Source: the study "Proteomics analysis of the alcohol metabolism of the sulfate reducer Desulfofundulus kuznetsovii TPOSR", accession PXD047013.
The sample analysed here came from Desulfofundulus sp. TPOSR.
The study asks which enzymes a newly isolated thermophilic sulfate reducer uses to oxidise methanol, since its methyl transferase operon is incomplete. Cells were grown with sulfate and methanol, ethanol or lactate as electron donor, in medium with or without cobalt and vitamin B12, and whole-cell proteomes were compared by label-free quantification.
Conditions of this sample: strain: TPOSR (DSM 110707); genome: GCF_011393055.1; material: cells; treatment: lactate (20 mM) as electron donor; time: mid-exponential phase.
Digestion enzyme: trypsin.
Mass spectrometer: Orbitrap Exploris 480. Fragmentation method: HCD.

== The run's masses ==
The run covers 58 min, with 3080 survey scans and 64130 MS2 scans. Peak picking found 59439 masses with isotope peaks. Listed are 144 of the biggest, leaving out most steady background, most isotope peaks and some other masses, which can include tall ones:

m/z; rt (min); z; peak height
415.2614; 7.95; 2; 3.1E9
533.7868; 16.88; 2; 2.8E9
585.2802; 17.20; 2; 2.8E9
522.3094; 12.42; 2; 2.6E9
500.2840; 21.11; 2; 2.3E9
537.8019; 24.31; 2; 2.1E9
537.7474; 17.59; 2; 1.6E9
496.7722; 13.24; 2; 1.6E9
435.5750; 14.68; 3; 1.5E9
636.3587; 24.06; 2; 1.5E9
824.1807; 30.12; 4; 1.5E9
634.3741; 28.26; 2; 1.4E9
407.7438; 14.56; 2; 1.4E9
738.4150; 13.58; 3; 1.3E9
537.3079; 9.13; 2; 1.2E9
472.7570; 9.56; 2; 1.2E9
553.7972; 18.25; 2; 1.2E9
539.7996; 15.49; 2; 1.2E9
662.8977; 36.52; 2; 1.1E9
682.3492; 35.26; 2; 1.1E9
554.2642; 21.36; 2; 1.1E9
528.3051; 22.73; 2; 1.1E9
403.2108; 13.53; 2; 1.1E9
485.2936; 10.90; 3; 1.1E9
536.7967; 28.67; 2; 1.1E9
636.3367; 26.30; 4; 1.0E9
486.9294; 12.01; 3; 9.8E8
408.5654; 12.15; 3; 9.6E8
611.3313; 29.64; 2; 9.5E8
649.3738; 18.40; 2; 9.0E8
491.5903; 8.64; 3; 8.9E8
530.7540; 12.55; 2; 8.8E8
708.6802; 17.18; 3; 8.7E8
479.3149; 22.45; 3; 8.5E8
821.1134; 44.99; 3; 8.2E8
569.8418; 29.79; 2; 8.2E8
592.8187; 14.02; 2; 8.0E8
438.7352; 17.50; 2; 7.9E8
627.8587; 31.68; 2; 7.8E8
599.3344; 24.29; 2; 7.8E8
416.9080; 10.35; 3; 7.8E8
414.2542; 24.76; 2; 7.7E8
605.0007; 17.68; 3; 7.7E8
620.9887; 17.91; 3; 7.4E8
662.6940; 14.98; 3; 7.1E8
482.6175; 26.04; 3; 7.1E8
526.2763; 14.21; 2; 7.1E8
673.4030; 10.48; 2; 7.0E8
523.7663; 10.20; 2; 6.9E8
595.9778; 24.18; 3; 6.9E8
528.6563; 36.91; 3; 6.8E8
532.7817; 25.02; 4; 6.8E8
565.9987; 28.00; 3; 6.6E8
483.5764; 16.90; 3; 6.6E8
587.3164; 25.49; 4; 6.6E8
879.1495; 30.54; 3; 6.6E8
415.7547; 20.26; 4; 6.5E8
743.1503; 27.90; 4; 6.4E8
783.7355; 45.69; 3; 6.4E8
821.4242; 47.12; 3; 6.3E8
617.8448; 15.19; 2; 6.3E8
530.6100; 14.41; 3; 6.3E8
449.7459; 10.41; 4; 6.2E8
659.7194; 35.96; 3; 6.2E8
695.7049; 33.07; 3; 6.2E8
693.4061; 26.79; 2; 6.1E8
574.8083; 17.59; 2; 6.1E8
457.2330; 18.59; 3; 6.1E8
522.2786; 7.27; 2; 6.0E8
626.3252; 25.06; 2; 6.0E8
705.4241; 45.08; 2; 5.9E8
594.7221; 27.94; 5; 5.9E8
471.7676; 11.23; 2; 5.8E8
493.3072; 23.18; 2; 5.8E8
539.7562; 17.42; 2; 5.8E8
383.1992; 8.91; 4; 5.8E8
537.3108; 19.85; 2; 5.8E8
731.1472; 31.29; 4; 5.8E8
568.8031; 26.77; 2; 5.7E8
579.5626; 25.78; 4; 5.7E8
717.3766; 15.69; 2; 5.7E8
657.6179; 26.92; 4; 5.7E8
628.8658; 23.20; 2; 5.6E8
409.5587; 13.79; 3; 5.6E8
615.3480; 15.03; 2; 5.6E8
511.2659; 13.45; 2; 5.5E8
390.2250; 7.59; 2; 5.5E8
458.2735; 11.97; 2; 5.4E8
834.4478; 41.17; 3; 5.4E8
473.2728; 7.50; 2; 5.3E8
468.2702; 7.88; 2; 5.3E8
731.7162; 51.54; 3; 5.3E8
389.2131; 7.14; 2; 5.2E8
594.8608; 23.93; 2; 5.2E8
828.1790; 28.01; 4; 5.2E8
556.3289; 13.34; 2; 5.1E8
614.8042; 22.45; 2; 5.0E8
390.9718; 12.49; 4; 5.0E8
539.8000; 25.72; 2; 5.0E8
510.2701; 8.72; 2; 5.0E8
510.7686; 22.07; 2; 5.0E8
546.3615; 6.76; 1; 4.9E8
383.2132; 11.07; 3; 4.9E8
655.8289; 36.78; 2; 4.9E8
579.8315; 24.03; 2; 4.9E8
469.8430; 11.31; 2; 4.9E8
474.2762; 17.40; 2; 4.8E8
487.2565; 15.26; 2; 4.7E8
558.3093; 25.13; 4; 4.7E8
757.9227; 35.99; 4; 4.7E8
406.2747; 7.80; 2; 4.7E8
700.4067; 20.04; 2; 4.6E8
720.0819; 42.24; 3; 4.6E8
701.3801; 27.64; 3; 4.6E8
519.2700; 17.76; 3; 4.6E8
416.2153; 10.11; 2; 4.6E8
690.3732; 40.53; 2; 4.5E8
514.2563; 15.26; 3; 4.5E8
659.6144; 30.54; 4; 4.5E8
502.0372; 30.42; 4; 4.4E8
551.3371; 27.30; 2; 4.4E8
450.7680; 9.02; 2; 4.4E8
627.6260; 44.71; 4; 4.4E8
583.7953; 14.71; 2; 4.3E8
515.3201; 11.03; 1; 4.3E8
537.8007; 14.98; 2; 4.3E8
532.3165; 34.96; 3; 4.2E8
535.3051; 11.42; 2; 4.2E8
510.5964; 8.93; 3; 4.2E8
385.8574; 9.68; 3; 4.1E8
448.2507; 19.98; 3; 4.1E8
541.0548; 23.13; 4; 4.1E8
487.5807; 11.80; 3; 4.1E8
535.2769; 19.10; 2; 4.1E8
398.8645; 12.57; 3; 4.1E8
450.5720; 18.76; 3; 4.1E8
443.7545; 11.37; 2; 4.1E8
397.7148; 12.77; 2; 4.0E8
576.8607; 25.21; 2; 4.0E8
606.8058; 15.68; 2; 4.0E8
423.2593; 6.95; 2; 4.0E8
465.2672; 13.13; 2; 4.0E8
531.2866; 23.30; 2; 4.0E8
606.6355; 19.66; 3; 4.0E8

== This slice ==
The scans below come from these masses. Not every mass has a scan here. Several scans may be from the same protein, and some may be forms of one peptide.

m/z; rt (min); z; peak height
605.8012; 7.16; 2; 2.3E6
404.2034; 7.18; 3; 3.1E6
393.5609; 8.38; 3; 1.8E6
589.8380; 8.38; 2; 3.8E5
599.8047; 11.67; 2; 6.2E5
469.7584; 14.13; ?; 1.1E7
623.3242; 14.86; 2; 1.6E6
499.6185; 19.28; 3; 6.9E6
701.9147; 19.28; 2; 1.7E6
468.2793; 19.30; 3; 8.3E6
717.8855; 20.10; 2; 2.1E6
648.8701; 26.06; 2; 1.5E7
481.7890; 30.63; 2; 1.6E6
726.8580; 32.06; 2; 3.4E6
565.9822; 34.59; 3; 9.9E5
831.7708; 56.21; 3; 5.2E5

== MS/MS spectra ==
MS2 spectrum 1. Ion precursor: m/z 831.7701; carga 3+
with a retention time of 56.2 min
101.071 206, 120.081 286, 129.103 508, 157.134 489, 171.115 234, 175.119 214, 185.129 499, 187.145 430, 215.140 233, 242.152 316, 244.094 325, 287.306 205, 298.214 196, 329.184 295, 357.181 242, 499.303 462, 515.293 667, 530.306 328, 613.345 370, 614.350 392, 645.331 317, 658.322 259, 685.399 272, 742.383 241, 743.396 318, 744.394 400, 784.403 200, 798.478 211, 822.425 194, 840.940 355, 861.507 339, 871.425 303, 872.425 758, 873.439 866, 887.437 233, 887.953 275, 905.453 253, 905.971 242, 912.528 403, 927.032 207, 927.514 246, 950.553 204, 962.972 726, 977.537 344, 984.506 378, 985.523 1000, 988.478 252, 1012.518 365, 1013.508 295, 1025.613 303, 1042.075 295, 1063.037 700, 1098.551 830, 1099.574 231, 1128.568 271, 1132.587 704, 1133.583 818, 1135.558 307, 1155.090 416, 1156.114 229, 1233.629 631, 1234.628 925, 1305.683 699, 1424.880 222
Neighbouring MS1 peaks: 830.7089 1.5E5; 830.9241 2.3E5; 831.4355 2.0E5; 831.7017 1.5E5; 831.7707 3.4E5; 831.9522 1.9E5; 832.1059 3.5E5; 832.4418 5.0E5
Fragment ions: no ion series assigned
Top hit: unassigned

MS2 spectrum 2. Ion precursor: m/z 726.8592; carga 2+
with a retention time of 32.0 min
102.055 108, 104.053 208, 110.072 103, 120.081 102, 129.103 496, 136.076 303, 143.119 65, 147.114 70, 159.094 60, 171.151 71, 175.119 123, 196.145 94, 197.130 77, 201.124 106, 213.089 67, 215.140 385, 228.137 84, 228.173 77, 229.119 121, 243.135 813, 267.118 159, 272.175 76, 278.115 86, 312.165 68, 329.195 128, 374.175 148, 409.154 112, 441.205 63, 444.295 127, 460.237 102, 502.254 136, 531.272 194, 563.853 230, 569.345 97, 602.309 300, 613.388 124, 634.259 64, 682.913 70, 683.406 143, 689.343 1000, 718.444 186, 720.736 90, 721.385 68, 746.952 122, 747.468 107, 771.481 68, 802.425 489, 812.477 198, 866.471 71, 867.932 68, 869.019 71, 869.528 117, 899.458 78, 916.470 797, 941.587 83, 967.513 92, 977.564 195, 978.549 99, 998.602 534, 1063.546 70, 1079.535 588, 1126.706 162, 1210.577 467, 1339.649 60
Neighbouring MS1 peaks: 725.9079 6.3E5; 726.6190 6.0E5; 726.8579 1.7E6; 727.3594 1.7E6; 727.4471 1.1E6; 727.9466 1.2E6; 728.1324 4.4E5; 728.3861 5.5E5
Fragment ions: 175.12 is y1, 272.18 is y2, 329.20 is y3, 460.24 is y4, 531.27 is y5, 602.31 is y6, 689.34 is y7, 802.43 is y8, 916.47 is y9, 1079.54 is y10, 1210.58 is y11, 243.14 is b2, 374.18 is b3, 312.17 is y3-NH3, 634.26 is b5-NH3, 215.14 is a2, 201.12 is int. LS, 228.14 is int. NL, 278.12 is int. YN, 409.15 is int. MYN, 102.06 is immonium E, 104.05 is immonium M, 136.08 is immonium Y
Top hit: LEMYNLSAAMGPR (confidence 0.99)
Protein: F420-non-reducing hydrogenase subunit D (SAMN02745219_00966, A0A1M6DMG7, Desulfofundulus thermosubterraneus)
Further peaks fit a co-eluting peptide: EVVKGGLLVDVGLR [z=2] - 229.12 is b2, 444.30 is y4, 771.48 is y7, 941.59 is y9, 998.60 is y10, 1126.71 is y11

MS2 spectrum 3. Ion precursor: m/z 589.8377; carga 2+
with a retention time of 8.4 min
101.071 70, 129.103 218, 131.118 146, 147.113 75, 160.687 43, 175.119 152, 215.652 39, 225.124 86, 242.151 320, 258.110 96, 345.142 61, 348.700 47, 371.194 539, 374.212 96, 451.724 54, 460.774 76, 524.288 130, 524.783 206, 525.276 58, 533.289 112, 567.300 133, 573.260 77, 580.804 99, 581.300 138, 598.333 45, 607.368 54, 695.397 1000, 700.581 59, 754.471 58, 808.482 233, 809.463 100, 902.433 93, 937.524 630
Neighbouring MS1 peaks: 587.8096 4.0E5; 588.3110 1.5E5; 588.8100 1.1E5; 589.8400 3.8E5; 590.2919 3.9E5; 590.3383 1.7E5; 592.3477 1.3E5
Fragment ions: 147.11 is y1, 695.40 is y6, 808.48 is y7, 937.52 is y8, 242.15 is b2, 371.19 is b3, 129.10 is y1-H2O, 524.29 is y9-H2O^2, 524.78 is y9-NH3^2, 225.12 is b2-NH3, 258.11 is int. QE, 101.07 is immonium Q
Top hit: IQELPSHARK (confidence 0.99)
Protein: Isoprenyl transferase (SAMN02745219_00293, A0A1M6B3B6, Desulfofundulus thermosubterraneus)

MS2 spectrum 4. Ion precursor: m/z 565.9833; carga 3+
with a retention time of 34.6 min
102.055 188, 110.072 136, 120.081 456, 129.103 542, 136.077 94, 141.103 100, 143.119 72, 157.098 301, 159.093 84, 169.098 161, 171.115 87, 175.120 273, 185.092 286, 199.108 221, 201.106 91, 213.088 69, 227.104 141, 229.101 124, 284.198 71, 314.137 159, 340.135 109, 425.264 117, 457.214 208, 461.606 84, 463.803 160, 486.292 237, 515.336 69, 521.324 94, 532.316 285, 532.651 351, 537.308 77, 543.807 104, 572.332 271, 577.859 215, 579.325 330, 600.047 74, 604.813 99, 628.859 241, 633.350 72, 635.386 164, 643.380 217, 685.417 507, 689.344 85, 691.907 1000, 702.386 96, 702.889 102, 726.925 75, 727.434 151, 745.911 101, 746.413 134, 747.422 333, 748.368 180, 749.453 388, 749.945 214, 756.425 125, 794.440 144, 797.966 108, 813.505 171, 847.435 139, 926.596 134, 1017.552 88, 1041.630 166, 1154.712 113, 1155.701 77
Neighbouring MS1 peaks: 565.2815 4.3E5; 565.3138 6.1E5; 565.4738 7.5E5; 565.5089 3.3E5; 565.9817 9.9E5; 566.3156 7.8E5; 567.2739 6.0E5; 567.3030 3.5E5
Fragment ions: 175.12 is y1, 425.26 is y3, 572.33 is y4, 685.42 is y5, 813.51 is y6, 926.60 is y7, 463.80 is y7^2, 1041.63 is y8, 1154.71 is y9, 577.86 is y9^2, 643.38 is y10^2, 691.91 is y11^2, 461.61 is y11^3, 756.43 is y12^2, 185.09 is b2, 314.14 is b3, 747.42 is y12-H2O^2, 157.10 is a2, 199.11 is int. PE-CO, 201.11 is int. PM-CO, 227.10 is int. PE, 229.10 is int. PM, 457.21 is int. PMLD, 102.06 is immonium E, 110.07 is immonium H, 120.08 is immonium F
Top hit: SPEPMLDLKLFHIR (confidence 0.99)
Protein: Drug resistance transporter, EmrB/QacA subfamily (SAMN02745219_02262, A0A1M6IBV7, Desulfofundulus thermosubterraneus)

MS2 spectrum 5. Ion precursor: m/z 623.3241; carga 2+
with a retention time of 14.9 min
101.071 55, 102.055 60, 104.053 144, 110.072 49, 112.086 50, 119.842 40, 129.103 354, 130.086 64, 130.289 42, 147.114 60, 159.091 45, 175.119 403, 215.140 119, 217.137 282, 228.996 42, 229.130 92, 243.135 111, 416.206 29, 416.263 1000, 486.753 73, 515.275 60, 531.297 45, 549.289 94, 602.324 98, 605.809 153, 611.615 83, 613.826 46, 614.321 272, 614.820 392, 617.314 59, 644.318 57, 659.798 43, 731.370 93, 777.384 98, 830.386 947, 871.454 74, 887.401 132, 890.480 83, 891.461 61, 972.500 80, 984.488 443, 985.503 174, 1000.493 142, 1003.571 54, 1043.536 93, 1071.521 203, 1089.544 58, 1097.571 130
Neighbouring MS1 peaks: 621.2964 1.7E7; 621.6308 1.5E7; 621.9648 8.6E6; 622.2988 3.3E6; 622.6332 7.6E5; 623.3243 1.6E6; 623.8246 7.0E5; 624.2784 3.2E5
Fragment ions: 175.12 is y1, 416.26 is y4, 531.30 is y5, 602.32 is y6, 731.37 is y7, 515.28 is b5, 644.32 is b6, 830.39 is b8, 887.40 is b9, 1000.49 is b10, 1071.52 is b11, 229.13 is y2-NH3, 984.49 is y10-NH3, 1097.57 is y11-NH3, 549.29 is y11-NH3^2, 217.14 is a2, 972.50 is a10, 1043.54 is a11, 614.32 is precursor-H2O^2, 614.82 is precursor-NH3^2, 102.06 is immonium E, 104.05 is immonium M, 112.09 is immonium R-NH3
Top hit: MLGGREADGLAR (confidence 0.99)
Protein: DNA repair protein RecN (SAMN02745219_02221, A0A1M6I6M8, Desulfofundulus thermosubterraneus)

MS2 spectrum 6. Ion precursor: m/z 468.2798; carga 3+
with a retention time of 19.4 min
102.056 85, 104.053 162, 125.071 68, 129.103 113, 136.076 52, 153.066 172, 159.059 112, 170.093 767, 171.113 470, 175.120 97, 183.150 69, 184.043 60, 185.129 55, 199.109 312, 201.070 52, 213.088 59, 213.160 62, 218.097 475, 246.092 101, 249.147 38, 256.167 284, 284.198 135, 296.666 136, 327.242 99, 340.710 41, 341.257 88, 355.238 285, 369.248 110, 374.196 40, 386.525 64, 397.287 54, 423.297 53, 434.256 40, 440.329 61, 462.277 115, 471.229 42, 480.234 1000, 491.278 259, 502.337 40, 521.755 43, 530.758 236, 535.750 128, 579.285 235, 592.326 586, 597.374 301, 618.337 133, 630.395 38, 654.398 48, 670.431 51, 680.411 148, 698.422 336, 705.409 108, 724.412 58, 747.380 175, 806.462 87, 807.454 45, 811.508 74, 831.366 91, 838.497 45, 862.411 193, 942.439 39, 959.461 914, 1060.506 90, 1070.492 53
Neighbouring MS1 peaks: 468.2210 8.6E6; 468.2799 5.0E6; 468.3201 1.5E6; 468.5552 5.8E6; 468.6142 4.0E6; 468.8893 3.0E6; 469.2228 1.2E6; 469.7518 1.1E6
Fragment ions: 175.12 is y1, 434.26 is y3, 491.28 is y4, 592.33 is y5, 296.67 is y5^2, 705.41 is y6, 806.46 is y7, 597.37 is b5, 698.42 is b6, 811.51 is b7, 680.41 is b6-H2O, 340.71 is b6-H2O^2, 670.43 is a6, 462.28 is precursor-H2O^3, 102.06 is immonium E, 104.05 is immonium M
Top hit: RVVLETLTGMKR (confidence 0.99)
Protein: Delta-aminolevulinic acid dehydratase (SAMN02745219_03070, A0A1M6L797, Desulfofundulus thermosubterraneus)

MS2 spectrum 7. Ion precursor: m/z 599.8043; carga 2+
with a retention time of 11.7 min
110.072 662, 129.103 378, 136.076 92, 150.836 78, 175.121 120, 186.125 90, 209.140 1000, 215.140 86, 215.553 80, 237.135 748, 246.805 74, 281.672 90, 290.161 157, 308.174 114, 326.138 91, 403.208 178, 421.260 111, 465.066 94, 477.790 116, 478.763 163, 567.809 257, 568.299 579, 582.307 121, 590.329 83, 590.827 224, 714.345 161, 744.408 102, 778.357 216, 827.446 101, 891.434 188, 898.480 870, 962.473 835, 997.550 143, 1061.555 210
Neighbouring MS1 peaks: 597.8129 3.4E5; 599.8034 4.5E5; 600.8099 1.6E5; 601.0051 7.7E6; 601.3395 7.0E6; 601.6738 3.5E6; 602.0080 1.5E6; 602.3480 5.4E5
Fragment ions: 175.12 is y1, 403.21 is y4, 778.36 is y7, 891.43 is y8, 962.47 is y9, 1061.56 is y10, 237.14 is b2, 308.17 is b3, 421.26 is b4, 827.45 is y8-CH4SO, 898.48 is y9-CH4SO, 997.55 is y10-CH4SO, 290.16 is b3-H2O, 209.14 is a2, 567.81 is precursor-CH4SO^2, 110.07 is immonium H
Top hit: HVAIIM[Oxidation]DGNGR (confidence 0.99)
Protein: Isoprenyl transferase (SAMN02745219_00293, A0A1M6B3B6, Desulfofundulus thermosubterraneus)

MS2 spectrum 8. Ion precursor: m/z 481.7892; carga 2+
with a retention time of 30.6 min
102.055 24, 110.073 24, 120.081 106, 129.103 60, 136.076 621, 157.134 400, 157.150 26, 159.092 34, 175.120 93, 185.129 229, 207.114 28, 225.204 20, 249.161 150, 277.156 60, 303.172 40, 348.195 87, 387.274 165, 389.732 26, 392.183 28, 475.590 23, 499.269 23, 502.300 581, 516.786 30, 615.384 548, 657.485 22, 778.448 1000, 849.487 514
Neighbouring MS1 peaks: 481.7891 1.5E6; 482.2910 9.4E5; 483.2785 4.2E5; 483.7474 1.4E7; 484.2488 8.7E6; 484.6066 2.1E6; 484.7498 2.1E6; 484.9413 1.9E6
Fragment ions: 175.12 is y1, 387.27 is y3, 502.30 is y4, 615.38 is y5, 778.45 is y6, 389.73 is y6^2, 849.49 is y7, 185.13 is b2, 348.20 is b3, 157.13 is a2, 249.16 is int. YL-CO, 277.16 is int. YL, 392.18 is int. YLD, 136.08 is immonium Y
Top hit: LAYLDIVR (confidence 0.99)
Protein: Delta-aminolevulinic acid dehydratase (SAMN02745219_03070, A0A1M6L797, Desulfofundulus thermosubterraneus)

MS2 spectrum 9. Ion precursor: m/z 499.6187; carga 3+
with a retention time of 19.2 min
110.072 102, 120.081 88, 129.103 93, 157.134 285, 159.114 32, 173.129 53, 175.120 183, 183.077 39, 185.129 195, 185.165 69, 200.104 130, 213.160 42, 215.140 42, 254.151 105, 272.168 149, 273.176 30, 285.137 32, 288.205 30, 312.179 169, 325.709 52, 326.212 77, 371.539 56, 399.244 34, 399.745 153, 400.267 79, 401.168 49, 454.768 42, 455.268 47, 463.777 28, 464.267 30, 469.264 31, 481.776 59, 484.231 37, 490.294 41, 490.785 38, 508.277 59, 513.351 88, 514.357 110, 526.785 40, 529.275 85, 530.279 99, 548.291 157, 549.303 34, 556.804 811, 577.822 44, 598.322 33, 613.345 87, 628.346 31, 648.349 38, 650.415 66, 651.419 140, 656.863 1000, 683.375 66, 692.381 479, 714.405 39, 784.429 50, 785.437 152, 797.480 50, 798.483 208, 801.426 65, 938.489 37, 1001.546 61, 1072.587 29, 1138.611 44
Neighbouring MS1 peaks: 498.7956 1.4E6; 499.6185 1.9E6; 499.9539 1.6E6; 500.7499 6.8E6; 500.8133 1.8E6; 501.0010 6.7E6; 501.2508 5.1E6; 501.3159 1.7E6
Fragment ions: 175.12 is y1, 312.18 is y2, 508.28 is y8^2, 556.80 is y9^2, 613.35 is y10^2, 656.86 is y11^2, 692.38 is y12^2, 185.13 is b2, 548.29 is y9-NH3^2, 648.35 is y11-NH3^2, 683.38 is y12-H2O^2, 254.15 is b3-H2O, 157.13 is a2, 110.07 is immonium H
Top hit: LASLPGVYRVEHR (confidence 0.99)
Protein: Putative Mg2+ transporter-C (MgtC) family protein (SAMN02745219_00302, A0A1M6B487, Desulfofundulus thermosubterraneus)

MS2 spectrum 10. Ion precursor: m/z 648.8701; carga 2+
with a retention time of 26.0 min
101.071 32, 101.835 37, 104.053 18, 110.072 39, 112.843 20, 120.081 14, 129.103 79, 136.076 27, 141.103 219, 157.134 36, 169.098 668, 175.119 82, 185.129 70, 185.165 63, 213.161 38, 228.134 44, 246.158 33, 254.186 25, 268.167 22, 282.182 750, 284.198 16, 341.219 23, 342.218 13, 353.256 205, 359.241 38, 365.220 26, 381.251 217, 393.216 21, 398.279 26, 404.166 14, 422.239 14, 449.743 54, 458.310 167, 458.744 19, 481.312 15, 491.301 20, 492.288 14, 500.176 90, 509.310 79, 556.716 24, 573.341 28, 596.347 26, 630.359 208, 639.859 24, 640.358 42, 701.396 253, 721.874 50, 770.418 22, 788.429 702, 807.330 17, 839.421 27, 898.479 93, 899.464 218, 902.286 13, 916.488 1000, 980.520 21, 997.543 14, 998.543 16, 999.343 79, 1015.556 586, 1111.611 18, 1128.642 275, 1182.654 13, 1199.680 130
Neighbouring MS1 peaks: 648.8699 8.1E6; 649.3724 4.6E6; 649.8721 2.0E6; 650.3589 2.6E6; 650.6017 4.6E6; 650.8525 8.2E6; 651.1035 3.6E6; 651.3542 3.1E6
Fragment ions: no ion series assigned
Top hit: unassigned

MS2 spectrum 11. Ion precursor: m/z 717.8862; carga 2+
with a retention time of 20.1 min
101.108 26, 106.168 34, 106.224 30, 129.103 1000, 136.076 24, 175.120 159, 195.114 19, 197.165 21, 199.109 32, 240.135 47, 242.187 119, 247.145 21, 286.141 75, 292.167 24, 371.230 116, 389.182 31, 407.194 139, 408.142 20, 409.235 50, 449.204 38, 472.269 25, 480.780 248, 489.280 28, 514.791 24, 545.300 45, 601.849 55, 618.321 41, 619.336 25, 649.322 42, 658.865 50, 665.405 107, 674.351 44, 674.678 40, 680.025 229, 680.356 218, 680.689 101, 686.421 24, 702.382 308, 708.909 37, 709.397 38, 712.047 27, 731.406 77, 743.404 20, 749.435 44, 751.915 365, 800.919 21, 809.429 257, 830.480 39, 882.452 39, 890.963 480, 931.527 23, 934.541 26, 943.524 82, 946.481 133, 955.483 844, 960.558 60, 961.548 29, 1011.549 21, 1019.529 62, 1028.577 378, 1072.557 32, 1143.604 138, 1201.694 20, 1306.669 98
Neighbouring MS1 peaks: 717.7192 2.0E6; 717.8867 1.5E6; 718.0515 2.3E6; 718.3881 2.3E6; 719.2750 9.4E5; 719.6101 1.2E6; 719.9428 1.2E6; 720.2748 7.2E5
Fragment ions: 175.12 is y1, 489.28 is y5, 618.32 is y6, 731.41 is y7, 830.48 is y8, 931.53 is y9, 1028.58 is y10, 514.79 is y10^2, 1143.60 is y11, 1306.67 is y12, 292.17 is b2, 407.19 is b3, 1011.55 is y10-NH3, 389.18 is b3-H2O, 101.11 is a1, 136.08 is immonium Y
Top hit: KYDPTVIESVGAR (confidence 0.99)
Protein: Mu-like prophage host-nuclease inhibitor protein Gam (SAMN02745219_02910, A0A1M6KLB4, Desulfofundulus thermosubterraneus)

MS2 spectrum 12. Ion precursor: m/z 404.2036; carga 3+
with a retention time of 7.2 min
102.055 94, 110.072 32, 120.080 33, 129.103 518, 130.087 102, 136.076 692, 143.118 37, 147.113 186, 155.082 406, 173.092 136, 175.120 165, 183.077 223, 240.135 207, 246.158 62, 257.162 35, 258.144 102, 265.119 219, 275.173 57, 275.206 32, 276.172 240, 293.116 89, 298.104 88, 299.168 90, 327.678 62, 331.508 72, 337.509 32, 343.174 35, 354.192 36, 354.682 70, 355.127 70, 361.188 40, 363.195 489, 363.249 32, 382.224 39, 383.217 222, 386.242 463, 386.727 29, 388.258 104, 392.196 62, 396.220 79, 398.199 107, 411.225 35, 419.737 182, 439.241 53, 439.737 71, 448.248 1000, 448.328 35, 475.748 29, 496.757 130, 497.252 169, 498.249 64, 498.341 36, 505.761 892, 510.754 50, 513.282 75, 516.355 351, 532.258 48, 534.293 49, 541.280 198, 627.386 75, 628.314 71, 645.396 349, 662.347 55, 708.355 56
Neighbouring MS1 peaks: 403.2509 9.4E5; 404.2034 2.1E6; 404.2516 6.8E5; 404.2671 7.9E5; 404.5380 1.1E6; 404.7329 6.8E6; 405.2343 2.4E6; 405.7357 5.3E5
Fragment ions: 175.12 is y1, 246.16 is y2, 383.22 is y3, 498.25 is y4, 327.68 is y5^2, 363.20 is y6^2, 419.74 is y7^2, 448.25 is y8^2, 299.17 is y8^3, 505.76 is y9^2, 337.51 is y9^3, 541.28 is y10^2, 361.19 is y10^3, 708.36 is y6-NH3, 354.19 is y6-H2O^2, 354.68 is y6-NH3^2, 411.23 is y7-NH3^2, 439.24 is y8-H2O^2, 439.74 is y8-NH3^2, 496.76 is y9-H2O^2, 497.25 is y9-NH3^2, 183.08 is b2-H2O, 298.10 is b3-H2O, 355.13 is b4-H2O, 102.06 is a1, 173.09 is a2, 398.20 is precursor-H2O^3, 343.17 is int. ARD, 110.07 is immonium H
Top hit: EADGLARDHAR (confidence 0.99)
Protein: DNA repair protein RecN (SAMN02745219_02221, A0A1M6I6M8, Desulfofundulus thermosubterraneus)

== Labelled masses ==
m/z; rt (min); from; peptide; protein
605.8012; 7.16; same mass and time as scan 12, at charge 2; EADGLARDHAR; DNA repair protein RecN (A0A1M6I6M8)
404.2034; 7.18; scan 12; EADGLARDHAR; DNA repair protein RecN (A0A1M6I6M8)
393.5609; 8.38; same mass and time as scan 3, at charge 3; IQELPSHARK; Isoprenyl transferase (A0A1M6B3B6)
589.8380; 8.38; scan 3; IQELPSHARK; Isoprenyl transferase (A0A1M6B3B6)
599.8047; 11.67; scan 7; HVAIIM[Oxidation]DGNGR; Isoprenyl transferase (A0A1M6B3B6)
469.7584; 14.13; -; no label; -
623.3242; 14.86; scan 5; MLGGREADGLAR; DNA repair protein RecN (A0A1M6I6M8)
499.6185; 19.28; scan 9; LASLPGVYRVEHR; Putative Mg2+ transporter-C (MgtC) family protein (A0A1M6B487)
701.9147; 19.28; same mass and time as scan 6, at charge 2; RVVLETLTGMKR; Delta-aminolevulinic acid dehydratase (A0A1M6L797)
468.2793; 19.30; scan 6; RVVLETLTGMKR; Delta-aminolevulinic acid dehydratase (A0A1M6L797)
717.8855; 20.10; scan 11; KYDPTVIESVGAR; Mu-like prophage host-nuclease inhibitor protein Gam (A0A1M6KLB4)
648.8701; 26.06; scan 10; no label; -
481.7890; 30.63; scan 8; LAYLDIVR; Delta-aminolevulinic acid dehydratase (A0A1M6L797)
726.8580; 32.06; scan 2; LEMYNLSAAMGPR; F420-non-reducing hydrogenase subunit D (A0A1M6DMG7)
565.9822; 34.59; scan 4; SPEPMLDLKLFHIR; Drug resistance transporter, EmrB/QacA subfamily (A0A1M6IBV7)
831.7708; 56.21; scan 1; no label; -

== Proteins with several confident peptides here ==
- Scans 3 and 7: 2 peptides of Isoprenyl transferase (SAMN02745219_00293, A0A1M6B3B6, Desulfofundulus thermosubterraneus). These scans cover residues 36-46 and 129-138 of its 274 residues.
- Scans 5 and 12: 2 peptides of DNA repair protein RecN (SAMN02745219_02221, A0A1M6I6M8, Desulfofundulus thermosubterraneus). These scans cover residues 536-551 of its 563 residues.
- Scans 6 and 8: 2 peptides of Delta-aminolevulinic acid dehydratase (SAMN02745219_03070, A0A1M6L797, Desulfofundulus thermosubterraneus). These scans cover residues 251-258 and 293-304 of its 325 residues.